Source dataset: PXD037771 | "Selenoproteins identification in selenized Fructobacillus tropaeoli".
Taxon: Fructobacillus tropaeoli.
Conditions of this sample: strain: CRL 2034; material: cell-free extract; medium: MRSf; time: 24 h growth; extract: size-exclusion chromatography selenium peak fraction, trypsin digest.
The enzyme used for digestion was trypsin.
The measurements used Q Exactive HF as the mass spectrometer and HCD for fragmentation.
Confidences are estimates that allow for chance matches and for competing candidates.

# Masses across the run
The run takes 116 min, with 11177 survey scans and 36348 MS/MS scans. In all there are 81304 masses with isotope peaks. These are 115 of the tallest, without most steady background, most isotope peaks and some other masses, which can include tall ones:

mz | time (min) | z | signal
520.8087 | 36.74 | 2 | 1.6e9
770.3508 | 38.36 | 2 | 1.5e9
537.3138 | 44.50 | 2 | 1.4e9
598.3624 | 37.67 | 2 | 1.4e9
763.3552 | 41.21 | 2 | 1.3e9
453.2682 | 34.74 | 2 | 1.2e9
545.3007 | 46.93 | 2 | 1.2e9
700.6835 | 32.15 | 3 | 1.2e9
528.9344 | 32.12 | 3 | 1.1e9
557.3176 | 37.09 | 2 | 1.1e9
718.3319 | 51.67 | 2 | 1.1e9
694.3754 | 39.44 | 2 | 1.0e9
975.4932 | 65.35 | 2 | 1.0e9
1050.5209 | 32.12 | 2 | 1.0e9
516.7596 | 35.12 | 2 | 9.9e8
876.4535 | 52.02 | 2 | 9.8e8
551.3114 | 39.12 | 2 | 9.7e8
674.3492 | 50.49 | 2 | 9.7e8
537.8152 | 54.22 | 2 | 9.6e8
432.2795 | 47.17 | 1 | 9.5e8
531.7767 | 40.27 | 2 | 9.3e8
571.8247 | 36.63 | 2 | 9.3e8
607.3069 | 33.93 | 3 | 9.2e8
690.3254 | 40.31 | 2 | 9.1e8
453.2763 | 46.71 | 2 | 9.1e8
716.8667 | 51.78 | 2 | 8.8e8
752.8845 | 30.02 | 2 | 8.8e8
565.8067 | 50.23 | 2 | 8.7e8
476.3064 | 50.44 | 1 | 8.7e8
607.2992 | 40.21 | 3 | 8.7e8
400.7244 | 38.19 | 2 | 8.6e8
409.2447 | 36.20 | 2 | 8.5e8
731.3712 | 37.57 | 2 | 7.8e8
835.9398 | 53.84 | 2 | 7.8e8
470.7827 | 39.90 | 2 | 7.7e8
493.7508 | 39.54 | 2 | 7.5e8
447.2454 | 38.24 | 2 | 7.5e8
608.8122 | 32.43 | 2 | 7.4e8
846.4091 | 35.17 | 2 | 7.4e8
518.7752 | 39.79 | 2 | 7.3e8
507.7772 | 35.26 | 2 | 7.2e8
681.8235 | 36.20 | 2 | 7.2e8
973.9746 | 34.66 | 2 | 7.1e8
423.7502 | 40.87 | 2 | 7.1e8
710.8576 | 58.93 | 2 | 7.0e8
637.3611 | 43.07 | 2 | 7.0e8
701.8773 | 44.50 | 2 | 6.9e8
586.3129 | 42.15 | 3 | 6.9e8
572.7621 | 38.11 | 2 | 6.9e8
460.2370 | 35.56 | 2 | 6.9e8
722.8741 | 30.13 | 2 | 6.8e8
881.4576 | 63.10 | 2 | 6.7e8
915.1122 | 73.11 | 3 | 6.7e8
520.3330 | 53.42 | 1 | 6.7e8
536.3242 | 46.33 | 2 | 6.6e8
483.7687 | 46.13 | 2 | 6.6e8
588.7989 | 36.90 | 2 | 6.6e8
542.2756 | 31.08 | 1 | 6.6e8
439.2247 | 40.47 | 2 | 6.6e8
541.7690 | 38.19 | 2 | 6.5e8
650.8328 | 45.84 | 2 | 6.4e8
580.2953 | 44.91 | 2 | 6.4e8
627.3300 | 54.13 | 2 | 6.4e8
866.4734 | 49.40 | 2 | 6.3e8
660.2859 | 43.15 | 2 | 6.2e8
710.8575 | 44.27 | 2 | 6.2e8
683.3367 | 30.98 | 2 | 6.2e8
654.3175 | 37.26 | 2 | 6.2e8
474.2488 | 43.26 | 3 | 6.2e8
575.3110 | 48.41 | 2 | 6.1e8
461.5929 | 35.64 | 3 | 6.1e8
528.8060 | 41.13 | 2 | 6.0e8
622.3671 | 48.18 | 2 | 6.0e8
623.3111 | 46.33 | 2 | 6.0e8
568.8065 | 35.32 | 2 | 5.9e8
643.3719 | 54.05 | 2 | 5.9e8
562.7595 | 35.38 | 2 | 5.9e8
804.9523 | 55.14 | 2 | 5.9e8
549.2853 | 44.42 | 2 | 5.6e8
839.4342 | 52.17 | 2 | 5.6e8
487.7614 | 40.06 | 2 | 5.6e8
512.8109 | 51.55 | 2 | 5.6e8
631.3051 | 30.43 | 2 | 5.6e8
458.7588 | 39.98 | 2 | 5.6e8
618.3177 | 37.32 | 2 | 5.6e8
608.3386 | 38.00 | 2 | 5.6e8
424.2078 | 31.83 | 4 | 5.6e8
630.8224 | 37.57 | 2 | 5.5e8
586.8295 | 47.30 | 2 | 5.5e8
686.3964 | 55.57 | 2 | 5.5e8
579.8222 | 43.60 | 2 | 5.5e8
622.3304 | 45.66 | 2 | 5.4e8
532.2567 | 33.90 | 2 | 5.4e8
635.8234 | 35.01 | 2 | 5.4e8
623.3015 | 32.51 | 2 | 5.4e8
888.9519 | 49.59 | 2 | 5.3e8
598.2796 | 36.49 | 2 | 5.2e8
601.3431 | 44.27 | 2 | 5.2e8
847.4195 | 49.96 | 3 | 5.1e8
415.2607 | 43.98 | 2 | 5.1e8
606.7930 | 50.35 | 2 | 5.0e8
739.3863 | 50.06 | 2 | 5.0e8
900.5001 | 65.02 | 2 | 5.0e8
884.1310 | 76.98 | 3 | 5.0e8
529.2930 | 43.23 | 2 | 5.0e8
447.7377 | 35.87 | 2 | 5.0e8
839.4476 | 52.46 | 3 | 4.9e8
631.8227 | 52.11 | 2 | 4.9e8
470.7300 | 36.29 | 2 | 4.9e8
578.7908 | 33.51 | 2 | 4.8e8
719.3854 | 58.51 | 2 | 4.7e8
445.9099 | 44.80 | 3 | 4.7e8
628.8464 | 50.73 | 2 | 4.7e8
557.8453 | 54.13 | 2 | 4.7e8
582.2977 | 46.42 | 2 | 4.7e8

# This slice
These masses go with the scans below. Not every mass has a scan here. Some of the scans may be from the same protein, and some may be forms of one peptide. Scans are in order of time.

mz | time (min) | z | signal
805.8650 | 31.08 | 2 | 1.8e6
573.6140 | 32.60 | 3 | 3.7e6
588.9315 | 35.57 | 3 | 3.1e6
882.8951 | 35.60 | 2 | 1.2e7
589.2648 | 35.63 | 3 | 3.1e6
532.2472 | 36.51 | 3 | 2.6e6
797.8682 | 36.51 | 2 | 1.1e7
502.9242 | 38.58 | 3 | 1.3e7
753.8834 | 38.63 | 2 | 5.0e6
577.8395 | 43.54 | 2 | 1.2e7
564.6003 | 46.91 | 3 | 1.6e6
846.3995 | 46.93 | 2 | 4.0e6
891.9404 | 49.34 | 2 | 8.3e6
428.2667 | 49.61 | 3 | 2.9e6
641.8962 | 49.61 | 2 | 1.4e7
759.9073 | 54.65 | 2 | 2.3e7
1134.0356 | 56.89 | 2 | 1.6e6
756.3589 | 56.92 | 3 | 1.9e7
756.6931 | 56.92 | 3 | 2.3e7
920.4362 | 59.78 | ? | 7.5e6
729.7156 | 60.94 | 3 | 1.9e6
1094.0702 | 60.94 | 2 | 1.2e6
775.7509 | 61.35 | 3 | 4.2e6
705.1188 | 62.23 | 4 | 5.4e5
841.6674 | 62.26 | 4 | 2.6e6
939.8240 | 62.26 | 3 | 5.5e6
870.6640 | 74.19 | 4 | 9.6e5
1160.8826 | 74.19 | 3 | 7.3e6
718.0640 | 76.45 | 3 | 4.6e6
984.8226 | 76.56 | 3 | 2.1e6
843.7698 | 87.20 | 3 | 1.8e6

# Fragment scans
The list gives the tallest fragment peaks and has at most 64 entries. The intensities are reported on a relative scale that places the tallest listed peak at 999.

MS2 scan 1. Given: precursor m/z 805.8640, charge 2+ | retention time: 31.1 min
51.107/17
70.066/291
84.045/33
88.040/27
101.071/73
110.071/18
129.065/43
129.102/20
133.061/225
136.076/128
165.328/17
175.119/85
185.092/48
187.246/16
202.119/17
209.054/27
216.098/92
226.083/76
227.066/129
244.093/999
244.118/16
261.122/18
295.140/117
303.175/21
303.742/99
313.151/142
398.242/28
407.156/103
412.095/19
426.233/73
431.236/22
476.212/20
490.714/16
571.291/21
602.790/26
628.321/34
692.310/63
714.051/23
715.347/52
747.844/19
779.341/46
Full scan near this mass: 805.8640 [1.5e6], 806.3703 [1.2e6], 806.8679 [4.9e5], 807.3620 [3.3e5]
Identified fragments: 70.07 (imm(P)) | 84.05 (imm(Q-NH3)) | 88.04 (a(1)) | 101.07 (imm(Q)) | 136.08 (imm(Y)) | 175.12 (y(1)) | 185.09 (PS internal) | 216.10 (a(2)) | 226.08 (b(2)-H2O) | 227.07 (b(2)-NH3) | 244.09 (b(2)) | 261.12 (YP internal) | 295.14 (PSQ-H2O internal) | 303.18 (y(2)) | 313.15 (PSQ internal) | 407.16 (b(3)) | 426.23 (PSQL internal) | 431.24 (y(3)) | 476.21 (QYPS internal) | 571.29 (y(5)-CH4SO) | 602.79 (y(11)++) | 692.31 (y(6)) | 715.35 (y(7)-CH4SO) | 779.34 (y(7))
Rank 1: DQYPSQLSGGM[Oxidation]QQR, 99%

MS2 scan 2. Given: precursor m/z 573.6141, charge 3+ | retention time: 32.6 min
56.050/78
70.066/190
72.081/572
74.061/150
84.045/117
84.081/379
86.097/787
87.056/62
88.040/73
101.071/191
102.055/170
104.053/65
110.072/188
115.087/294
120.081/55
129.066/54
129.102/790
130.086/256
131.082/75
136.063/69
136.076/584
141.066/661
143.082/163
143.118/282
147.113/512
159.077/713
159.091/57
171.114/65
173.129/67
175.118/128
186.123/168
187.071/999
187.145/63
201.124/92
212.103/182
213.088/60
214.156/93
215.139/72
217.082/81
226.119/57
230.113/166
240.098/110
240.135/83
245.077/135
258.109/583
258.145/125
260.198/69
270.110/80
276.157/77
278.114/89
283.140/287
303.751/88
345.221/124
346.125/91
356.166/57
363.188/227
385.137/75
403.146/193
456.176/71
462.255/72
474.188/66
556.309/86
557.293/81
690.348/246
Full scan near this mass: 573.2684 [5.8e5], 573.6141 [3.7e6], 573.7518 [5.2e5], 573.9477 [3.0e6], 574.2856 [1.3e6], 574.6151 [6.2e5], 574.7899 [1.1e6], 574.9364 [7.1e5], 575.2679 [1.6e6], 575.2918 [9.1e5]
Identified fragments: 70.07 (imm(P)) | 72.08 (imm(V)) | 74.06 (y(1)++) | 84.05 (imm(E-H2O)) | 84.08 (imm(K-NH3)) | 86.10 (imm(L/I)) | 88.04 (imm(D)) | 101.07 (AG-CO internal) | 102.06 (imm(E)) | 104.05 (imm(M)) | 115.09 (AA-CO internal) | 129.07 (AG internal) | 129.10 (y(1)-H2O) | 130.09 (y(1)-NH3) | 143.08 (AA internal) | 143.12 (IG-CO internal) | 147.11 (y(1)) | 159.08 (a(2)) | 171.11 (IG internal) | 186.12 (GK internal) | 187.07 (b(2)) | 217.08 (SE internal) | 230.11 (a(3)) | 240.10 (b(3)-H2O) | 245.08 (ED internal) | 258.11 (b(3)) | 258.15 (y(2)-H2O) | 276.16 (y(2)) | 346.13 (TED internal) | 363.19 (y(3)) | 403.15 (GTED internal) | 462.26 (y(4)) | 690.35 (y(6))
Rank 1: ADAAGTEDIGKPMVSEK, 90%

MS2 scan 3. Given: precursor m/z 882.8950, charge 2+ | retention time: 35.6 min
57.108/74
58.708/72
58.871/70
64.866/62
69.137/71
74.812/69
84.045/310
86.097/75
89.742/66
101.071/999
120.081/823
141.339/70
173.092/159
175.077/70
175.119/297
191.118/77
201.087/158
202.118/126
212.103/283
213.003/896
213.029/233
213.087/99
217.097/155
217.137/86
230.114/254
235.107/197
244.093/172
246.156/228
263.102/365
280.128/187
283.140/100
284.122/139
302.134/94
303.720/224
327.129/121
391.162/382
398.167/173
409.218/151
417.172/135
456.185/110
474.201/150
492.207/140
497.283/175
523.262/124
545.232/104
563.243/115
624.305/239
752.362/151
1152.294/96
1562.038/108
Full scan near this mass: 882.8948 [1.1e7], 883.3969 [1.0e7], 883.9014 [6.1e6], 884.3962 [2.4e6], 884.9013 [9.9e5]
Identified fragments: 84.05 (imm(E-H2O)) | 101.07 (imm(Q)) | 120.08 (imm(F)) | 175.12 (y(1)) | 235.11 (a(2)) | 246.16 (y(2)) | 263.10 (b(2)) | 284.12 (TAE-H2O internal) | 302.13 (TAE internal) | 391.16 (b(3)) | 409.22 (y(3)) | 474.20 (b(4)-H2O) | 492.21 (b(4)) | 523.26 (y(4)) | 545.23 (b(5)-H2O) | 563.24 (b(5)) | 624.31 (y(5)) | 752.36 (y(6))
Rank 1: FDQTAEASYQTNYAR, 99%

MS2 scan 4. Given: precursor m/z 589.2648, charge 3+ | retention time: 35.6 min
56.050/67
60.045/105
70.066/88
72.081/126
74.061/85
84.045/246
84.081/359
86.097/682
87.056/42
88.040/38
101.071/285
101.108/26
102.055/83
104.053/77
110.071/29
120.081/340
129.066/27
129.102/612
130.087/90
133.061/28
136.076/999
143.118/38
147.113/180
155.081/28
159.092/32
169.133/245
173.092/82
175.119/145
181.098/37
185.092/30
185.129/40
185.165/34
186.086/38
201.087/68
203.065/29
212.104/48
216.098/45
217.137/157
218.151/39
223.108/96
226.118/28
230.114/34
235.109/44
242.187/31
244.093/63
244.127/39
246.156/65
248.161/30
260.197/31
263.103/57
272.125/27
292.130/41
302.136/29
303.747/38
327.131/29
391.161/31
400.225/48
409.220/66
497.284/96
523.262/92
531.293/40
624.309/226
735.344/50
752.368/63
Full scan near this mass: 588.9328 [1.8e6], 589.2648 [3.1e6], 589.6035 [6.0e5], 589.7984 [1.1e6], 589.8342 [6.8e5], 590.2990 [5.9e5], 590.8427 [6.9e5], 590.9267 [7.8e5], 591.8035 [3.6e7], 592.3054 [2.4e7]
Identified fragments: 60.05 (imm(S)) | 74.06 (imm(T)) | 84.05 (imm(E-H2O)) | 87.06 (imm(N)) | 88.04 (imm(D)) | 101.07 (imm(Q)) | 102.06 (imm(E)) | 120.08 (imm(F)) | 136.08 (imm(Y)) | 175.12 (y(1)) | 235.11 (a(2)) | 246.16 (y(2)) | 263.10 (b(2)) | 272.13 (AEA internal) | 302.14 (TAE internal) | 391.16 (b(3)) | 409.22 (y(3)) | 523.26 (y(4)) | 624.31 (y(5)) | 735.34 (y(6)-NH3) | 752.37 (y(6))
Rank 1: FDQTAEASYQTNYAR as its M+1 isotope, 95%

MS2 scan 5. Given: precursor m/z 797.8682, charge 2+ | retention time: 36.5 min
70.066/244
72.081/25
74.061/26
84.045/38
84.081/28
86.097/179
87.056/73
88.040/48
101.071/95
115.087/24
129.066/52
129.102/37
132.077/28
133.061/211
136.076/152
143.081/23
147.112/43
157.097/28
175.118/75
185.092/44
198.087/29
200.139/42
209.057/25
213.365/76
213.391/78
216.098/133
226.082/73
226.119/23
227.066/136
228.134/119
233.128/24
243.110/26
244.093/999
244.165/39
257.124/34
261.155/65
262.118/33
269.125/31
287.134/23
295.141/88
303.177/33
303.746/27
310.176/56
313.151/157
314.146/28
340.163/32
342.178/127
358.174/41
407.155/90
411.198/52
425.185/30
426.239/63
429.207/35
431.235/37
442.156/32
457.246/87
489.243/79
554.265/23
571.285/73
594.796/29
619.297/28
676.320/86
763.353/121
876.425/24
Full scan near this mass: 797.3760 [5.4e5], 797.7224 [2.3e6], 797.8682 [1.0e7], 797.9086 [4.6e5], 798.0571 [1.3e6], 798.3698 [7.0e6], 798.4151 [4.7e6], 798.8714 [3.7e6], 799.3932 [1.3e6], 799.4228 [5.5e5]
Relative to scan 1, this peptide measures about 15.99 Da lighter. The peaks in common include scan 1's b(2), b(3), y(1), y(2) and y(3). Moved by the same mass, divided by the ion's charge: scan 1's y(6) to 676.32, y(7) to 763.35, y(11)++ to 594.80.
Identified fragments: 70.07 (imm(P)) | 84.05 (imm(Q-NH3)) | 86.10 (imm(L/I)) | 88.04 (a(1)) | 101.07 (imm(Q)) | 136.08 (imm(Y)) | 157.10 (PS-CO internal) | 175.12 (y(1)) | 185.09 (PS internal) | 216.10 (a(2)) | 226.08 (b(2)-H2O) | 227.07 (b(2)-NH3) | 244.09 (b(2)) | 257.12 (QQ internal) | 295.14 (PSQ-H2O internal) | 303.18 (y(2)) | 313.15 (PSQ internal) | 407.16 (b(3)) | 431.24 (y(3)) | 594.80 (y(11)++) | 619.30 (y(5)) | 676.32 (y(6)) | 763.35 (y(7)) | 876.43 (y(8))
Rank 1: DQYPSQLSGGMQQR, 99%

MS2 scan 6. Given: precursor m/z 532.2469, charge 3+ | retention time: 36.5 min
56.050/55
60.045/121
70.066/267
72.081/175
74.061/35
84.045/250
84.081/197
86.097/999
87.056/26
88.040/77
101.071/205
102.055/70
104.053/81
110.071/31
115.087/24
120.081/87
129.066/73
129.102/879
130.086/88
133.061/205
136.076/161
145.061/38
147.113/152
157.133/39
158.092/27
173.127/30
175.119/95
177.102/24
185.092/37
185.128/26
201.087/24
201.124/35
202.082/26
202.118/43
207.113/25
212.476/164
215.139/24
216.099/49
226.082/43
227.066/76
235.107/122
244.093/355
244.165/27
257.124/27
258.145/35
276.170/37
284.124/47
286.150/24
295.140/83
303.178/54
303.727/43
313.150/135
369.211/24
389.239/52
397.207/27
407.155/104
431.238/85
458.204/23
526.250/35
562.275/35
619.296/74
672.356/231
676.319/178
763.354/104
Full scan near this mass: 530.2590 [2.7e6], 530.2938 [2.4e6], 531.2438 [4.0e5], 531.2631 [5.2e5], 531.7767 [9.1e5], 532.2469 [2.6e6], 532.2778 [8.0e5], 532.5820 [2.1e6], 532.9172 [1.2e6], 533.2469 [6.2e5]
The same neutral mass as scan 5, in a different charge state and at about the same time. Recurring here: scan 5's b(2), b(3), y(1), y(2), y(3), y(5), y(6) and y(7).
Identified fragments: 60.05 (imm(S)) | 70.07 (imm(P)) | 84.05 (imm(Q-NH3)) | 86.10 (imm(L/I)) | 88.04 (a(1)) | 101.07 (imm(Q)) | 104.05 (imm(M)) | 136.08 (imm(Y)) | 145.06 (SG internal) | 158.09 (y(1)-NH3) | 173.13 (LS-CO internal) | 175.12 (y(1)) | 185.09 (PS internal) | 201.12 (LS internal) | 202.08 (SGG internal) | 216.10 (a(2)) | 226.08 (b(2)-H2O) | 227.07 (b(2)-NH3) | 244.09 (b(2)) | 257.12 (QQ internal) | 258.15 (LSG internal) | 286.15 (y(2)-NH3) | 295.14 (PSQ-H2O internal) | 303.18 (y(2)) | 313.15 (PSQ internal) | 407.16 (b(3)) | 431.24 (y(3)) | 526.25 (p-H2O+++) | 562.28 (y(4)) | 619.30 (y(5)) | 676.32 (y(6)) | 763.35 (y(7))
Rank 1: DQYPSQLSGGMQQR, 99%

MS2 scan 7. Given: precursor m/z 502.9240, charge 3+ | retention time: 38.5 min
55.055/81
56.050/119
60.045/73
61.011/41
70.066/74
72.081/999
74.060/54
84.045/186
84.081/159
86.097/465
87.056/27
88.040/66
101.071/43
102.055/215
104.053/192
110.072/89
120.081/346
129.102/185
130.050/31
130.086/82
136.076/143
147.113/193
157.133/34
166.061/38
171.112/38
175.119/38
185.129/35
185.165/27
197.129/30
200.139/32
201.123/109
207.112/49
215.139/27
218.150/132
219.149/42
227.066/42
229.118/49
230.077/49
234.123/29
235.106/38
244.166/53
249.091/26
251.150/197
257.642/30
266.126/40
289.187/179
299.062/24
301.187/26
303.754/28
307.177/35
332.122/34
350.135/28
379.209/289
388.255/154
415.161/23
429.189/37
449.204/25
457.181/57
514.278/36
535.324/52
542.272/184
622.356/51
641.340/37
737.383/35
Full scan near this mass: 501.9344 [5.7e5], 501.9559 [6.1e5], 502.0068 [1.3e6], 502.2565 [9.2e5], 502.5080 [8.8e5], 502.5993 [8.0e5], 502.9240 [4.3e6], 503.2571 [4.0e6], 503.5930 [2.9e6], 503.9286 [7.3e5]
Identified fragments: 60.05 (imm(S)) | 72.08 (imm(V)) | 74.06 (y(1)++) | 84.05 (imm(E-H2O)) | 84.08 (imm(K-NH3)) | 86.10 (imm(L/I)) | 88.04 (imm(D)) | 101.07 (imm(Q)) | 102.06 (imm(E)) | 110.07 (imm(H)) | 120.08 (imm(F)) | 129.10 (y(1)-H2O) | 130.09 (y(1)-NH3) | 136.08 (imm(Y)) | 147.11 (y(1)) | 171.11 (VA internal) | 200.14 (y(2)-H2O) | 201.12 (y(2)-NH3) | 207.11 (SF-CO internal) | 218.15 (y(2)) | 229.12 (VE internal) | 235.11 (SF internal) | 251.15 (b(2)) | 266.13 (HQ internal) | 289.19 (y(3)) | 332.12 (DSF-H2O internal) | 350.14 (DSF internal) | 379.21 (b(3)) | 388.26 (y(4)) | 429.19 (HQY internal) | 449.20 (DSFV internal) | 514.28 (a(4)) | 535.32 (y(5)) | 542.27 (b(4)) | 622.36 (y(6)) | 641.34 (b(5)) | 737.38 (y(7))
Rank 1: IHQYVEDSFVAAK, 99%

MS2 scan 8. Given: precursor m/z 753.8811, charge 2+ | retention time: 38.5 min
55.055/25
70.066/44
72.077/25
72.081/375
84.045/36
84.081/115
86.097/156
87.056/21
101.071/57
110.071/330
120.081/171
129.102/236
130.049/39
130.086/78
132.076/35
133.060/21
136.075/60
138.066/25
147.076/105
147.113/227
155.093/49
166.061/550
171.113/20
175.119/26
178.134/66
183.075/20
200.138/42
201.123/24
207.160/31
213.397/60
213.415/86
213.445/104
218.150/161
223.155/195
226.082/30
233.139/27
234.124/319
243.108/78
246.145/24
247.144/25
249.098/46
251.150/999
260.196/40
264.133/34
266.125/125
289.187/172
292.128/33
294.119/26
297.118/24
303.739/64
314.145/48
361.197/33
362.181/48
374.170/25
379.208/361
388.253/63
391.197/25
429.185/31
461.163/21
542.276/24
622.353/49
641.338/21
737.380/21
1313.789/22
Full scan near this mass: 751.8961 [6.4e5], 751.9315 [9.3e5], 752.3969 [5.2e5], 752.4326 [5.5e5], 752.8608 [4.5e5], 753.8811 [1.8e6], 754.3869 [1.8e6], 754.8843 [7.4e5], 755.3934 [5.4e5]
The same neutral mass as scan 7, at another charge and at about the same time. The peaks in common include that scan's b(4), b(5), y(1), y(2), y(3), y(4), y(6) and y(7).
Identified fragments: 72.08 (imm(V)) | 84.05 (imm(E-H2O)) | 84.08 (imm(K-NH3)) | 86.10 (imm(L/I)) | 101.07 (imm(Q)) | 110.07 (imm(H)) | 120.08 (imm(F)) | 129.10 (y(1)-H2O) | 130.09 (y(1)-NH3) | 136.08 (imm(Y)) | 147.11 (y(1)) | 171.11 (VA internal) | 200.14 (y(2)-H2O) | 201.12 (y(2)-NH3) | 218.15 (y(2)) | 223.16 (a(2)) | 233.14 (b(2)-H2O) | 247.14 (FV internal) | 251.15 (b(2)) | 264.13 (QY-CO internal) | 266.13 (HQ internal) | 289.19 (y(3)) | 292.13 (QY internal) | 361.20 (b(3)-H2O) | 362.18 (b(3)-NH3) | 379.21 (b(3)) | 388.25 (y(4)) | 391.20 (QYV internal) | 429.19 (HQY internal) | 542.28 (b(4)) | 622.35 (y(6)) | 641.34 (b(5)) | 737.38 (y(7))
Rank 1: IHQYVEDSFVAAK, 99%

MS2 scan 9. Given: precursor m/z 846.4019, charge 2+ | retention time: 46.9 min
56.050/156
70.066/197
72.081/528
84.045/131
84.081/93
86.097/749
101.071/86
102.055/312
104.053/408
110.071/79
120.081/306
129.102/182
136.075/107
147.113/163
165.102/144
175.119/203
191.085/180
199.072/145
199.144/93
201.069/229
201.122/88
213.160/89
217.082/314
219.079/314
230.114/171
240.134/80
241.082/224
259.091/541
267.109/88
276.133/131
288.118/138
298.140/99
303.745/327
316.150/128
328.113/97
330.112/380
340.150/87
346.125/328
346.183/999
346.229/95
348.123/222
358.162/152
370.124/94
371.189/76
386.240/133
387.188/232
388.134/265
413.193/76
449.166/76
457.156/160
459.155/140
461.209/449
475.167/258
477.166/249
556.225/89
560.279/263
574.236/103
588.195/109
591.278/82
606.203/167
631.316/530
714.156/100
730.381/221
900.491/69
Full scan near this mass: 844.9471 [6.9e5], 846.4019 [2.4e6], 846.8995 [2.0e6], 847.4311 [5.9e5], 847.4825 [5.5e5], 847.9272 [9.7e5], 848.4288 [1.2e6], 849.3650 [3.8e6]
Identified fragments: 72.08 (imm(V)) | 84.05 (imm(E-H2O)) | 86.10 (imm(L/I)) | 102.06 (imm(E)) | 104.05 (imm(M)) | 175.12 (y(1)) | 191.09 (a(2)) | 199.07 (SE-H2O internal) | 201.07 (b(2)-H2O) | 213.16 (LV internal) | 217.08 (SE internal) | 219.08 (b(2)) | 241.08 (EE-H2O internal) | 259.09 (EE internal) | 298.14 (EVS-H2O internal) | 316.15 (EVS internal) | 328.11 (SEE-H2O internal) | 330.11 (b(3)-H2O) | 340.15 (EEV-H2O internal) | 346.13 (SEE internal) | 346.18 (y(3)) | 348.12 (b(3)) | 358.16 (EEV internal) | 370.12 (EEE-H2O internal) | 388.13 (EEE internal) | 459.16 (b(4)-H2O) | 461.21 (y(4)) | 475.17 (SEEE internal) | 477.17 (b(4)) | 560.28 (y(5)) | 588.20 (b(5)-H2O) | 606.20 (b(5)) | 631.32 (y(6)) | 730.38 (y(7)) | 900.49 (y(9))
Rank 1: MSEEEVSGLVAVDGNR, 99%

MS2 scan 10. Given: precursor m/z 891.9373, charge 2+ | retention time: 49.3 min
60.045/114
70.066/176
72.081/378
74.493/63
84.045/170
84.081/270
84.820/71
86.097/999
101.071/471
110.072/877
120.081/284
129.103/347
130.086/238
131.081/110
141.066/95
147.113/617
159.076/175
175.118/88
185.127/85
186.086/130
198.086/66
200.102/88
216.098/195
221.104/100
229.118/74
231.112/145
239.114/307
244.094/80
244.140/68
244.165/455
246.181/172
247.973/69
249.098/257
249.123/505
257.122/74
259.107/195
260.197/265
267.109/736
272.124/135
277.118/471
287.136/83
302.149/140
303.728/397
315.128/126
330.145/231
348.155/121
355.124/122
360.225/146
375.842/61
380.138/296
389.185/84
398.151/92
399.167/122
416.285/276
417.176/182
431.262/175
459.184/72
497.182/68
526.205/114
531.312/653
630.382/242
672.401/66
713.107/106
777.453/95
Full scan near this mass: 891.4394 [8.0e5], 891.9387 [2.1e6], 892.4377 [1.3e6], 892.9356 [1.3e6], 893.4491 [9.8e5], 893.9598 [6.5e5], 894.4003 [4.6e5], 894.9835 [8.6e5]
Identified fragments: 72.08 (imm(V)) | 84.05 (imm(E-H2O)) | 84.08 (imm(K-NH3)) | 86.10 (imm(L/I)) | 101.07 (imm(Q)) | 110.07 (imm(H)) | 129.10 (y(1)-H2O) | 130.09 (y(1)-NH3) | 147.11 (y(1)) | 239.11 (a(2)) | 246.18 (y(2)) | 249.10 (b(2)-H2O) | 267.11 (b(2)) | 360.23 (y(3)) | 380.14 (b(3)-H2O) | 398.15 (b(3)) | 431.26 (y(4)) | 526.21 (b(4)) | 672.40 (y(6))
Rank 1: HEMQDELLDLQANVK, 99%

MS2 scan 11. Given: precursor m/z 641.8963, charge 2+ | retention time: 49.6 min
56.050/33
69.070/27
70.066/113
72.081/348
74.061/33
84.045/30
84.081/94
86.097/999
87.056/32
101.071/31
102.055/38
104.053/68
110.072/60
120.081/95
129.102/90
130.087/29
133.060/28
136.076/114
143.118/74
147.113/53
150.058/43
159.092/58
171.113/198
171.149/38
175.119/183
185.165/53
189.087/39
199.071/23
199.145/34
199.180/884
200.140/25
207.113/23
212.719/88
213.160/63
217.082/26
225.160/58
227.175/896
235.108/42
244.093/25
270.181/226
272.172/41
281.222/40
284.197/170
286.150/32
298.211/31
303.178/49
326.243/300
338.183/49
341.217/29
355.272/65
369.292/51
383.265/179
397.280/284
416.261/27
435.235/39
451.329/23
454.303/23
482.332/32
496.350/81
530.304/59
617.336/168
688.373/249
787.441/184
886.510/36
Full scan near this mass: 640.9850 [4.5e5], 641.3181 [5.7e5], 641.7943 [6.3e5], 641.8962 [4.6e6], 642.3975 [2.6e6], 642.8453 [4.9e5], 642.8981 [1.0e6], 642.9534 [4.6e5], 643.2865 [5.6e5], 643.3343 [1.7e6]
Identified fragments: 72.08 (imm(V)) | 84.05 (imm(Q-NH3)) | 86.10 (imm(L/I)) | 87.06 (imm(N)) | 101.07 (imm(Q)) | 143.12 (VA-CO internal) | 171.11 (VA internal) | 171.15 (VV-CO internal) | 175.12 (y(1)) | 185.17 (IV-CO internal) | 199.15 (VV internal) | 199.18 (a(2)) | 213.16 (IV internal) | 227.18 (b(2)) | 270.18 (VAV internal) | 284.20 (IVA internal) | 286.15 (y(2)-NH3) | 303.18 (y(2)) | 326.24 (b(3)) | 341.22 (AVVA internal) | 383.27 (IVAV internal) | 397.28 (b(4)) | 416.26 (y(3)) | 496.35 (b(5)) | 530.30 (y(4)) | 617.34 (y(5)) | 688.37 (y(6)) | 787.44 (y(7)) | 886.51 (y(8))
Rank 1: IIVAVVASNIQR, 99%

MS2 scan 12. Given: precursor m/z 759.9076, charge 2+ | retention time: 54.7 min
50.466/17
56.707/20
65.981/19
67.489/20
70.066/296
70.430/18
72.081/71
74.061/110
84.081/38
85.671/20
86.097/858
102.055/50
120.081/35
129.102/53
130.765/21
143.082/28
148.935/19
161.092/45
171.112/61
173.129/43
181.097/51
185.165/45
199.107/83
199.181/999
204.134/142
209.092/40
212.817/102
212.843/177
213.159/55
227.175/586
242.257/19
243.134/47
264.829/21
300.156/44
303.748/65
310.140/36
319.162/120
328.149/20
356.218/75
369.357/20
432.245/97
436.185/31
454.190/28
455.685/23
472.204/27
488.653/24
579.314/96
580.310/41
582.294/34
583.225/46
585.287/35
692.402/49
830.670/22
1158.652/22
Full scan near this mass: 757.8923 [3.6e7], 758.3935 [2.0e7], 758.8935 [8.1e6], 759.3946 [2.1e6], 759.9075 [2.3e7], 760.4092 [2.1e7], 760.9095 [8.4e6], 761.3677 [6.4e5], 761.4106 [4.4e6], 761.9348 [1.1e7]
Identified fragments: 70.07 (imm(P)) | 74.06 (imm(T)) | 84.08 (imm(K-NH3)) | 86.10 (imm(L/I)) | 102.06 (imm(E)) | 120.08 (imm(F)) | 129.10 (y(1)-H2O) | 171.11 (PT-CO internal) | 181.10 (PT-H2O internal) | 199.11 (PT internal) | 199.18 (a(2)) | 204.13 (y(2)) | 227.18 (b(2)) | 243.13 (IE internal) | 300.16 (GEI internal) | 310.14 (EPT-H2O internal) | 319.16 (y(3)) | 328.15 (EPT internal) | 356.22 (b(3)) | 432.25 (y(4)) | 472.20 (PTSGE internal) | 579.31 (y(5)) | 582.29 (y(11)++) | 585.29 (PTSGEI internal) | 692.40 (y(6))
Rank 1: LIEPTSGEIFLDGK, 99%

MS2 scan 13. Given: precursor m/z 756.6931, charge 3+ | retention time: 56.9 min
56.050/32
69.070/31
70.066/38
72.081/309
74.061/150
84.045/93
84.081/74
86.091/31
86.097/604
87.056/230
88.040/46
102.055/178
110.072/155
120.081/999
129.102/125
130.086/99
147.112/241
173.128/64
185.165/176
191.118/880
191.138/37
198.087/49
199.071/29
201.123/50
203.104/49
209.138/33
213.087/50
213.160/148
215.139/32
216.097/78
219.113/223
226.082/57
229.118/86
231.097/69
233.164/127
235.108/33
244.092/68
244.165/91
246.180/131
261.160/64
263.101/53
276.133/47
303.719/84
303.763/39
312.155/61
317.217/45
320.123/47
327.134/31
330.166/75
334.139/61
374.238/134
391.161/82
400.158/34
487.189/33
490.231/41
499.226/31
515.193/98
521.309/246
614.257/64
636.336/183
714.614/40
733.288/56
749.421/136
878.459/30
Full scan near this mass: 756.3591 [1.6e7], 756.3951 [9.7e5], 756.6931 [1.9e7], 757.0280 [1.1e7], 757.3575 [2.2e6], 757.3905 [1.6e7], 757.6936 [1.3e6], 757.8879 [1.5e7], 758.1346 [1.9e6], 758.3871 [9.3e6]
Identified fragments: 72.08 (imm(V)) | 74.06 (y(1)++) | 84.05 (imm(E-H2O)) | 84.08 (imm(K-NH3)) | 86.10 (imm(L/I)) | 87.06 (imm(N)) | 88.04 (imm(D)) | 102.06 (imm(E)) | 110.07 (imm(H)) | 120.08 (imm(F)) | 129.10 (y(1)-H2O) | 130.09 (y(1)-NH3) | 147.11 (y(1)) | 191.12 (a(2)) | 198.09 (NT-H2O internal) | 201.12 (ID-CO internal) | 203.10 (TE-CO internal) | 213.09 (TE-H2O internal) | 216.10 (NT internal) | 219.11 (b(2)) | 226.08 (NE-H2O internal) | 229.12 (ID internal) | 231.10 (TE internal) | 235.11 (FD-CO internal) | 244.09 (NE internal) | 246.18 (y(2)) | 261.16 (y(5)++) | 263.10 (FD internal) | 276.13 (FGA internal) | 317.22 (y(3)) | 320.12 (DFG internal) | 334.14 (b(3)) | 374.24 (y(4)) | 391.16 (DFGA internal) | 400.16 (DFH internal) | 499.23 (DFHV internal) | 521.31 (y(5)) | 636.34 (y(6)) | 733.29 (b(6)) | 749.42 (y(7)) | 878.46 (y(8))
Rank 1: AFDDFHVVNENTEIDFGAVK as its M+1 isotope, 98%

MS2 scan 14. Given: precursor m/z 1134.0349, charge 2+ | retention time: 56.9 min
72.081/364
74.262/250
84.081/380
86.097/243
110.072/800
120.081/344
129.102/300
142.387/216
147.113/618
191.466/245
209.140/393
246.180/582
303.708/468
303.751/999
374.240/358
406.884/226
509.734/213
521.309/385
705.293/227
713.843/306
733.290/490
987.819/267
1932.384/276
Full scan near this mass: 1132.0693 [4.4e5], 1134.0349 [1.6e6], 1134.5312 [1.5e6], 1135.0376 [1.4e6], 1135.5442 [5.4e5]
Identified fragments: 72.08 (imm(V)) | 84.08 (imm(K-NH3)) | 86.10 (imm(L/I)) | 110.07 (imm(H)) | 120.08 (imm(F)) | 129.10 (y(1)-H2O) | 147.11 (y(1)) | 246.18 (y(2)) | 374.24 (y(4)) | 521.31 (y(5)) | 733.29 (b(6))
Rank 1: AFDDFHVVNENTEIDFGAVK, 90%

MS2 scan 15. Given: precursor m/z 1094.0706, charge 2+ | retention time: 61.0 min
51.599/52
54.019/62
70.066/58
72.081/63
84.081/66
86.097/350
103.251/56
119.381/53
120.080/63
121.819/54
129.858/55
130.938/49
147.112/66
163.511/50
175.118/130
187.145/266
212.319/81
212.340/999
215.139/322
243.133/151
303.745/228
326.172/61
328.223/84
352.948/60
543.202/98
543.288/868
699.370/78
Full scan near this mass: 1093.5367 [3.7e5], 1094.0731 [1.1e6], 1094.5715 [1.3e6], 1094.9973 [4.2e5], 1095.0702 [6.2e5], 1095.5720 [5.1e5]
Identified fragments: 70.07 (imm(P)) | 72.08 (imm(V)) | 86.10 (imm(L/I)) | 120.08 (imm(F)) | 175.12 (y(1)) | 187.15 (a(2)) | 215.14 (b(2)) | 243.13 (LE internal) | 328.22 (b(3)) | 543.29 (y(5)) | 699.37 (y(7))
Rank 1: TILENTEFGLEIQGVPAAER, 90%

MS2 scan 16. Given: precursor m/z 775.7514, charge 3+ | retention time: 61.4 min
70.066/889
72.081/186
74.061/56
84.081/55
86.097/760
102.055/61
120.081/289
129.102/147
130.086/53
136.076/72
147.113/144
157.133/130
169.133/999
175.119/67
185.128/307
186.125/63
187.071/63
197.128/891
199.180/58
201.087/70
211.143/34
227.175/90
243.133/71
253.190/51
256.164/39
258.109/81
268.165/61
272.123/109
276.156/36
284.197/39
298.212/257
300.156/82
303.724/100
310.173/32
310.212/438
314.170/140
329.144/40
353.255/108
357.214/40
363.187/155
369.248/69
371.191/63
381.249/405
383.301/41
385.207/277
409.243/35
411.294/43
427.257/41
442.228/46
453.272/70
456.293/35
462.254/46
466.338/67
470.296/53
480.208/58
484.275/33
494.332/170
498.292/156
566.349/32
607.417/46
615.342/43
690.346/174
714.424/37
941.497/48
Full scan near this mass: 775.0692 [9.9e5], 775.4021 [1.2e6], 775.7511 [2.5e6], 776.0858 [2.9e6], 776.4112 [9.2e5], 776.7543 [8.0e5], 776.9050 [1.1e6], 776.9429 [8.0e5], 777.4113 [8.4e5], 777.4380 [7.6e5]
Relative to scan 2, the neutral mass is about 606.41 Da heavier. Recurring here: scan 2's y(1), y(1)++, y(2), y(3), y(4) and y(6).
Identified fragments: 70.07 (imm(P)) | 72.08 (imm(V)) | 74.06 (y(1)++) | 84.08 (imm(K-NH3)) | 86.10 (imm(L/I)) | 102.06 (imm(E)) | 129.10 (y(1)-H2O) | 130.09 (y(1)-NH3) | 147.11 (y(1)) | 157.13 (LA-CO internal) | 169.13 (a(2)) | 185.13 (LA internal) | 186.13 (GK internal) | 187.07 (AD internal) | 197.13 (b(2)) | 199.18 (LL-CO internal) | 227.18 (LL internal) | 258.11 (ADA internal) | 276.16 (y(2)) | 284.20 (VLA internal) | 298.21 (LAL internal) | 300.16 (LAD internal) | 310.21 (b(3)) | 329.14 (ADAA internal) | 353.26 (a(4)) | 363.19 (y(3)) | 369.25 (ALLA internal) | 371.19 (LADA internal) | 381.25 (b(4)) | 411.29 (LALL internal) | 462.25 (y(4)) | 466.34 (a(5)) | 494.33 (b(5)) | 607.42 (b(6)) | 690.35 (y(6))
Rank 1: PVLALLADAAGTEDIGKPMVSEK, 90%

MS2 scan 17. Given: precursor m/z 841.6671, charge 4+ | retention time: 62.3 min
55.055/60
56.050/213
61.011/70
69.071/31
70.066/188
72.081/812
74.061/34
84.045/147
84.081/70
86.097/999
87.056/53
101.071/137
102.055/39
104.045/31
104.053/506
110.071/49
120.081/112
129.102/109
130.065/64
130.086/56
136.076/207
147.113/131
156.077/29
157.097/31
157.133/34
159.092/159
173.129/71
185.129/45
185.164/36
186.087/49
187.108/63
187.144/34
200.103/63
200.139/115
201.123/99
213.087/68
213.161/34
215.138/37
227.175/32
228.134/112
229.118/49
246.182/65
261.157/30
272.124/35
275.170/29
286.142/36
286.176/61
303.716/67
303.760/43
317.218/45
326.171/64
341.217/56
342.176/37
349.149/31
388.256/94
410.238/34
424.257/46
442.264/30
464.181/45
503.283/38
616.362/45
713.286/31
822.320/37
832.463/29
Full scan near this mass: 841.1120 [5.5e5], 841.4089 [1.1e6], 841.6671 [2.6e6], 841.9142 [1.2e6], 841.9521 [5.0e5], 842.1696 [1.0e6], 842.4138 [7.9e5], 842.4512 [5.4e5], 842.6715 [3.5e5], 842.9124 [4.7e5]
Identified fragments: 70.07 (imm(P)) | 72.08 (imm(V)) | 74.06 (y(1)++) | 84.05 (imm(E-H2O)) | 84.08 (imm(K-NH3)) | 86.10 (imm(L/I)) | 87.06 (imm(N)) | 101.07 (imm(Q)) | 102.06 (imm(E)) | 104.05 (imm(M)) | 129.10 (y(1)-H2O) | 130.09 (y(1)-NH3) | 136.08 (imm(Y)) | 147.11 (y(1)) | 157.13 (AI-CO internal) | 185.13 (AI internal) | 186.09 (GQ internal) | 187.14 (LT-CO internal) | 200.10 (AQ internal) | 201.12 (DL-CO internal) | 213.09 (PD internal) | 215.14 (LT internal) | 229.12 (DL internal) | 246.18 (y(2)) | 317.22 (y(3)) | 326.17 (PDL internal) | 349.15 (b(3)) | 388.26 (y(4)) | 464.18 (b(4)) | 503.28 (y(5)) | 616.36 (y(6)) | 822.32 (b(8))
Rank 1: YGQDAESAIAVMPDLTKDQIAQANSEIDAAVK as its M+1 isotope, 90%

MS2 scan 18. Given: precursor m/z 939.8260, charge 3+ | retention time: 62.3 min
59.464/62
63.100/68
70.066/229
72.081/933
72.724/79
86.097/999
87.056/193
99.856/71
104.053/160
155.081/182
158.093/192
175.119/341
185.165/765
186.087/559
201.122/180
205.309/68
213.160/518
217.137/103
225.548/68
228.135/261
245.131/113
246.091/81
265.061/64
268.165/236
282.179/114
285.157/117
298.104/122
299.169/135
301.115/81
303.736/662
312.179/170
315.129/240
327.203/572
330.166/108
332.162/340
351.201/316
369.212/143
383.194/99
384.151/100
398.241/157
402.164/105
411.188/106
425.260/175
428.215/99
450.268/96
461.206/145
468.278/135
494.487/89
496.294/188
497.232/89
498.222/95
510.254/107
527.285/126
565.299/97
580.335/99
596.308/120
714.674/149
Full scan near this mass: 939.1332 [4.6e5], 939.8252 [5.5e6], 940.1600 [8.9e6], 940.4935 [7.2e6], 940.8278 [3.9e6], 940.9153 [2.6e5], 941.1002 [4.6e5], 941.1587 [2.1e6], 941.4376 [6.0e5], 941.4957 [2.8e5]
Identified fragments: 70.07 (imm(P)) | 72.08 (imm(V)) | 86.10 (imm(L/I)) | 87.06 (imm(N)) | 104.05 (imm(M)) | 155.08 (PG internal) | 158.09 (y(1)-NH3) | 175.12 (y(1)) | 185.17 (a(2)) | 186.09 (NA internal) | 201.12 (SI internal) | 213.16 (b(2)) | 217.14 (IM-CO internal) | 228.14 (LN internal) | 245.13 (IM internal) | 268.17 (IPG internal) | 285.16 (VNA internal) | 299.17 (LNA internal) | 301.12 (NAD internal) | 312.18 (y(2)) | 315.13 (NAE internal) | 327.20 (b(3)) | 330.17 (ESI internal) | 332.16 (SIM internal) | 369.21 (PGLT internal) | 384.15 (DGPN internal) | 398.24 (b(4)) | 402.16 (NAES internal) | 425.26 (y(3)) | 428.22 (LNAE internal) | 461.21 (ESIM internal) | 496.29 (y(4)) | 510.25 (b(5)-NH3) | 527.29 (b(5)) | 596.31 (b(6)-H2O)
Rank 1: VLNAESIMIPGLTVNADTDGPNVALHR, 90%

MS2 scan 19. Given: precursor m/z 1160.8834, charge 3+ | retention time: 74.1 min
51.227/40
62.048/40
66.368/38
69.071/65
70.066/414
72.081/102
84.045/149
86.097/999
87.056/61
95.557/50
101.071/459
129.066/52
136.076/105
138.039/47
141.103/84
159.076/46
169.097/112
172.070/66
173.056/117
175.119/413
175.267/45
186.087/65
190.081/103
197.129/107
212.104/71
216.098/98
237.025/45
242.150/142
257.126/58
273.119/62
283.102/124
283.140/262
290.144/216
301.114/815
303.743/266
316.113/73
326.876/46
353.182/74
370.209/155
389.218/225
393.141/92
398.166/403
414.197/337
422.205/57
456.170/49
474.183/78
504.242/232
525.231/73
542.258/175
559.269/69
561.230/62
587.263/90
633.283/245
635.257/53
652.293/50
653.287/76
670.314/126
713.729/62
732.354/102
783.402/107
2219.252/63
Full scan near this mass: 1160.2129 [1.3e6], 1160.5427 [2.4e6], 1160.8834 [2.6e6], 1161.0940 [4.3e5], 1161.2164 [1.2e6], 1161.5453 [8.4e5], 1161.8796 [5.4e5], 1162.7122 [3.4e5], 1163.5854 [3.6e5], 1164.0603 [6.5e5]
Identified fragments: 70.07 (imm(P)) | 72.08 (imm(V)) | 84.05 (imm(E-H2O)) | 86.10 (imm(L/I)) | 87.06 (imm(N)) | 101.07 (imm(Q)) | 136.08 (imm(Y)) | 141.10 (PA-CO internal) | 159.08 (GT internal) | 169.10 (PA internal) | 173.06 (b(2)) | 175.12 (y(1)) | 186.09 (GQ internal) | 212.10 (NP internal) | 216.10 (TN internal) | 242.15 (QL internal) | 257.13 (QQ internal) | 273.12 (a(3)) | 283.10 (b(3)-H2O) | 283.14 (NPA internal) | 290.14 (y(2)) | 301.11 (b(3)) | 316.11 (GEE internal) | 370.21 (QLQ internal) | 389.22 (y(3)) | 393.14 (NDY internal) | 398.17 (PAND internal) | 414.20 (b(4)) | 504.24 (y(4)) | 525.23 (b(5)-NH3) | 542.26 (b(5)) | 561.23 (PANDY internal) | 633.28 (y(5)) | 653.29 (b(6)-NH3) | 670.31 (b(6)) | 732.35 (y(6)) | 783.40 (b(7))
Rank 1: DGQLQQIGTGEEILTNPANDYVENFVEDVDR as its M+2 isotope, 85%

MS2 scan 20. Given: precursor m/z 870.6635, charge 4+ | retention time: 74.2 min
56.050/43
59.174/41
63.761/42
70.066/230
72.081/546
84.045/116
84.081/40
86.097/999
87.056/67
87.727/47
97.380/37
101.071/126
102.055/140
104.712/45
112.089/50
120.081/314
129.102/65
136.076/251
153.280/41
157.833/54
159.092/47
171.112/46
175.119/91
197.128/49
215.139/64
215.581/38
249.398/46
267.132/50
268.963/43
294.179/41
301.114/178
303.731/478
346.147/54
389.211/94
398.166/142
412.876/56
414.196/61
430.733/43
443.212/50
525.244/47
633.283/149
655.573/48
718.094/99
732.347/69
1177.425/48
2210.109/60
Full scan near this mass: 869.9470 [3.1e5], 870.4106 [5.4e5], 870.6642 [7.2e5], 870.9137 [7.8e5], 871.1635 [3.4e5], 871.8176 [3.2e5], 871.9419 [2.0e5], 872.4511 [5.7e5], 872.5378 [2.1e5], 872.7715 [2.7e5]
Identified fragments: 70.07 (imm(P)) | 72.08 (imm(V)) | 84.05 (imm(E-H2O)) | 86.10 (imm(L/I)) | 87.06 (imm(N)) | 101.07 (imm(Q)) | 102.06 (imm(E)) | 120.08 (imm(F)) | 136.08 (imm(Y)) | 171.11 (IG internal) | 175.12 (y(1)) | 197.13 (LT-H2O internal) | 215.14 (LT internal) | 301.11 (b(3)) | 389.21 (y(3)) | 398.17 (PAND internal) | 414.20 (b(4)) | 443.21 (VEDV internal) | 633.28 (y(5)) | 732.35 (y(6))
Rank 1: DGQLQQIGTGEEILTNPANDYVENFVEDVDR as its M+1 isotope, 55%

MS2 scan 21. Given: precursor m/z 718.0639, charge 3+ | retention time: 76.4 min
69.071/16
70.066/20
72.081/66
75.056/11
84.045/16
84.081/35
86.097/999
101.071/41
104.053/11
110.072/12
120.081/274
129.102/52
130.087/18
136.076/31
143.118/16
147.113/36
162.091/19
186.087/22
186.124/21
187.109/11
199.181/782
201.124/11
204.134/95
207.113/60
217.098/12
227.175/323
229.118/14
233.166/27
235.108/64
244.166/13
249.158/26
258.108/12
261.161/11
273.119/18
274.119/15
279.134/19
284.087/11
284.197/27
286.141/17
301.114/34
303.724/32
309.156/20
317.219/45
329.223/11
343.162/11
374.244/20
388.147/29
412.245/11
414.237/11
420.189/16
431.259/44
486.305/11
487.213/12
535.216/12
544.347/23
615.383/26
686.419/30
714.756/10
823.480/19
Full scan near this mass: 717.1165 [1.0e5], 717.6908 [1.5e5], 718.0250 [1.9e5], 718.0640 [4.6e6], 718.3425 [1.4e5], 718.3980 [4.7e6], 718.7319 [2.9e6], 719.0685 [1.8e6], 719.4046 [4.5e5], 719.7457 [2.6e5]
Identified fragments: 72.08 (imm(V)) | 84.05 (imm(E-H2O)) | 84.08 (imm(K-NH3)) | 86.10 (imm(L/I)) | 101.07 (imm(Q)) | 110.07 (imm(H)) | 120.08 (imm(F)) | 129.10 (y(1)-H2O) | 130.09 (y(1)-NH3) | 147.11 (y(1)) | 186.09 (GQ internal) | 186.12 (y(2)-H2O) | 187.11 (y(2)-NH3) | 199.18 (a(2)) | 201.12 (VE-CO internal) | 204.13 (y(2)) | 207.11 (FS-CO internal) | 217.10 (FS-H2O internal) | 227.18 (b(2)) | 229.12 (VE internal) | 233.17 (IF-CO internal) | 235.11 (FS internal) | 258.11 (EQ internal) | 261.16 (IF internal) | 273.12 (SGQ internal) | 301.11 (GQD internal) | 317.22 (y(3)) | 343.16 (QDV internal) | 374.24 (b(3)) | 388.15 (SGQD internal) | 412.25 (y(8)++) | 414.24 (y(4)-NH3) | 420.19 (FSGQ internal) | 431.26 (y(4)) | 544.35 (y(5)) | 615.38 (y(6)) | 686.42 (y(7)) | 823.48 (y(8))
Rank 1: LIFSGQDVEQIVHAALNLGK, 99%

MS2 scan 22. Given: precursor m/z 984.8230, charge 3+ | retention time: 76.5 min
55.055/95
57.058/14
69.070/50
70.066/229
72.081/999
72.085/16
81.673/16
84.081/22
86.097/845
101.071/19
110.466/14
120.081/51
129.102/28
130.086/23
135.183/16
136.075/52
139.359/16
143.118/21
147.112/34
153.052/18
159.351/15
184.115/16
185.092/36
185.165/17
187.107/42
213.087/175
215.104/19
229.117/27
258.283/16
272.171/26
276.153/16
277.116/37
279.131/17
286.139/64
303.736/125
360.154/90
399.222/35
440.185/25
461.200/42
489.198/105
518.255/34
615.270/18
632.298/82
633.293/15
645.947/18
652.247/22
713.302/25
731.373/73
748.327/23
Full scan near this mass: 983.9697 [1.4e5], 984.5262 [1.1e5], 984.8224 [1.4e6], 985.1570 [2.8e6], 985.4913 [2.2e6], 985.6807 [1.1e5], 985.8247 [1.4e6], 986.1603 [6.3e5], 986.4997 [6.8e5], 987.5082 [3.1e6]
Identified fragments: 70.07 (imm(P)) | 72.08 (imm(V)) | 84.08 (imm(K-NH3)) | 86.10 (imm(L/I)) | 101.07 (imm(Q)) | 120.08 (imm(F)) | 129.10 (y(1)-H2O) | 130.09 (y(1)-NH3) | 136.08 (imm(Y)) | 147.11 (y(1)) | 185.09 (PD-CO internal) | 187.11 (DV-CO internal) | 213.09 (PD internal) | 215.10 (DV internal) | 229.12 (ID internal) | 276.15 (y(2)) | 277.12 (FE internal) | 286.14 (GID internal) | 360.15 (PDF internal) | 399.22 (LGID internal) | 489.20 (PDFE internal) | 518.26 (y(4)) | 615.27 (y(5)-NH3) | 632.30 (y(5)) | 731.37 (y(6)) | 748.33 (b(6))
Rank 1: YPETEQLGIDVVIPDFEYLVNNQEK, 90%

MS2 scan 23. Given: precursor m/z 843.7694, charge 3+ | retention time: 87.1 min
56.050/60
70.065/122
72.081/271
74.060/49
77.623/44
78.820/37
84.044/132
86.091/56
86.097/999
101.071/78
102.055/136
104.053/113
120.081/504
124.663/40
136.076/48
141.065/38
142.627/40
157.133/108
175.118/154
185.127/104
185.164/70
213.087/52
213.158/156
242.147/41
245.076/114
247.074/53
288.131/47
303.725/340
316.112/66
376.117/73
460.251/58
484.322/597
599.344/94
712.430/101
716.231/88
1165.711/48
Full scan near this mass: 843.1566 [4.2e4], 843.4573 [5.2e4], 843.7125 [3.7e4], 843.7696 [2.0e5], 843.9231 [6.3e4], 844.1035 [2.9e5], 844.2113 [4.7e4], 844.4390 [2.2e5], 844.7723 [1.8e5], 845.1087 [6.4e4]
Identified fragments: 70.07 (imm(P)) | 72.08 (imm(V)) | 74.06 (imm(T)) | 84.04 (imm(E-H2O)) | 86.10 (imm(L/I)) | 102.06 (imm(E)) | 104.05 (imm(M)) | 120.08 (imm(F)) | 157.13 (a(2)) | 175.12 (y(1)) | 185.13 (b(2)) | 185.16 (LV-CO internal) | 213.09 (DP internal) | 213.16 (LV internal) | 245.08 (DE internal) | 247.07 (MD internal) | 316.11 (DEA internal) | 376.12 (MDE internal) | 484.32 (y(4)) | 599.34 (y(5)) | 712.43 (y(6))
Rank 1: ALTNDPDILLMDEAFSALDPLVR, 60%

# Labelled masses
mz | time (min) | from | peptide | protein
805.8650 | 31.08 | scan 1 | DQYPSQLSGGM[Oxidation]QQR | Quaternary amine transport ATP-binding protein (A0ABM9N0D8)
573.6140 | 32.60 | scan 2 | ADAAGTEDIGKPMVSEK | mRNA degradation ribonuclease J1/J2 (RnjA) (A0ABN9YNI2)
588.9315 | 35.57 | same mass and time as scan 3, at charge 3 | FDQTAEASYQTNYAR | mRNA degradation ribonuclease J1/J2 (RnjA) (A0ABN9YNI2)
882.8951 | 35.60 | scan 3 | FDQTAEASYQTNYAR | mRNA degradation ribonuclease J1/J2 (RnjA) (A0ABN9YNI2)
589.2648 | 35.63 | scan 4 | FDQTAEASYQTNYAR as its M+1 isotope | mRNA degradation ribonuclease J1/J2 (RnjA) (A0ABN9YNI2)
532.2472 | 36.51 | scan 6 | DQYPSQLSGGMQQR | Quaternary amine transport ATP-binding protein (A0ABM9N0D8)
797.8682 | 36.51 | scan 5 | DQYPSQLSGGMQQR | Quaternary amine transport ATP-binding protein (A0ABM9N0D8)
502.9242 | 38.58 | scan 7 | IHQYVEDSFVAAK | mRNA degradation ribonuclease J1/J2 (RnjA) (A0ABN9YNI2)
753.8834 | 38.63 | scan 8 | IHQYVEDSFVAAK | mRNA degradation ribonuclease J1/J2 (RnjA) (A0ABN9YNI2)
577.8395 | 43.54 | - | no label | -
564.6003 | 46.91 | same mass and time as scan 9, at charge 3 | MSEEEVSGLVAVDGNR | Quaternary amine transport ATP-binding protein (A0ABM9N0D8)
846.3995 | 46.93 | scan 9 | MSEEEVSGLVAVDGNR | Quaternary amine transport ATP-binding protein (A0ABM9N0D8)
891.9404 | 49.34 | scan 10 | HEMQDELLDLQANVK | Quaternary amine transport ATP-binding protein (A0ABM9N0D8)
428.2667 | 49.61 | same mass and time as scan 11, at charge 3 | IIVAVVASNIQR | mRNA degradation ribonuclease J1/J2 (RnjA) (A0ABN9YNI2)
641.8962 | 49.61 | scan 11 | IIVAVVASNIQR | mRNA degradation ribonuclease J1/J2 (RnjA) (A0ABN9YNI2)
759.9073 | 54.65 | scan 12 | LIEPTSGEIFLDGK | Quaternary amine transport ATP-binding protein (A0ABM9N0D8)
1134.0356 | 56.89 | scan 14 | AFDDFHVVNENTEIDFGAVK | mRNA degradation ribonuclease J1/J2 (RnjA) (A0ABN9YNI2)
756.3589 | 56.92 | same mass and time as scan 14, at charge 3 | AFDDFHVVNENTEIDFGAVK | mRNA degradation ribonuclease J1/J2 (RnjA) (A0ABN9YNI2)
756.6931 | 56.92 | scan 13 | AFDDFHVVNENTEIDFGAVK as its M+1 isotope | mRNA degradation ribonuclease J1/J2 (RnjA) (A0ABN9YNI2)
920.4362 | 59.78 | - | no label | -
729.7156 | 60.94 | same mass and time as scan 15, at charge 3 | TILENTEFGLEIQGVPAAER | Quaternary amine transport ATP-binding protein (A0ABM9N0D8)
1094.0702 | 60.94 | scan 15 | TILENTEFGLEIQGVPAAER | Quaternary amine transport ATP-binding protein (A0ABM9N0D8)
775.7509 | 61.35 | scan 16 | PVLALLADAAGTEDIGKPMVSEK | mRNA degradation ribonuclease J1/J2 (RnjA) (A0ABN9YNI2)
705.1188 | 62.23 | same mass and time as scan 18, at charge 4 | VLNAESIMIPGLTVNADTDGPNVALHR | Quaternary amine transport ATP-binding protein (A0ABM9N0D8)
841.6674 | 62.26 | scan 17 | YGQDAESAIAVMPDLTKDQIAQANSEIDAAVK as its M+1 isotope | Exopolysaccharide export protein/domain GumC/Wzc1 (GumC) (A0ABN9YNG7)
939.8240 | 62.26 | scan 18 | VLNAESIMIPGLTVNADTDGPNVALHR | Quaternary amine transport ATP-binding protein (A0ABM9N0D8)
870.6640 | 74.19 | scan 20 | DGQLQQIGTGEEILTNPANDYVENFVEDVDR as its M+1 isotope (uncertain) | Quaternary amine transport ATP-binding protein (A0ABM9N0D8), if the peptide is right
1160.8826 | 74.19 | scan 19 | DGQLQQIGTGEEILTNPANDYVENFVEDVDR as its M+2 isotope | Quaternary amine transport ATP-binding protein (A0ABM9N0D8)
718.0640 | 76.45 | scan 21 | LIFSGQDVEQIVHAALNLGK | mRNA degradation ribonuclease J1/J2 (RnjA) (A0ABN9YNI2)
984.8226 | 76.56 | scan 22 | YPETEQLGIDVVIPDFEYLVNNQEK | mRNA degradation ribonuclease J1/J2 (RnjA) (A0ABN9YNI2)
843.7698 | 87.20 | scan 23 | ALTNDPDILLMDEAFSALDPLVR (uncertain) | Quaternary amine transport ATP-binding protein (A0ABM9N0D8), if the peptide is right

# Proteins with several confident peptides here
- Scans 1, 5, 6, 9, 10, 12, 15, 18 and 19: 7 peptides of Quaternary amine transport ATP-binding protein (R53137_KAKDMLNK_01397, A0ABM9N0D8). These scans cover residues 76-89, 121-140, 158-171, 200-214, 239-269 and 272-314 of its 396 residues. Scans 20 and 23 may belong here too.
- Scans 2, 3, 4, 7, 8, 11, 13, 14, 16, 21 and 22: 8 peptides of mRNA degradation ribonuclease J1/J2 (RnjA) (R53137_KAKDMLNK_00523, A0ABN9YNI2). These scans cover residues 37-61, 111-130, 163-177, 185-207, 209-221, 225-236 and 251-270 of its 633 residues.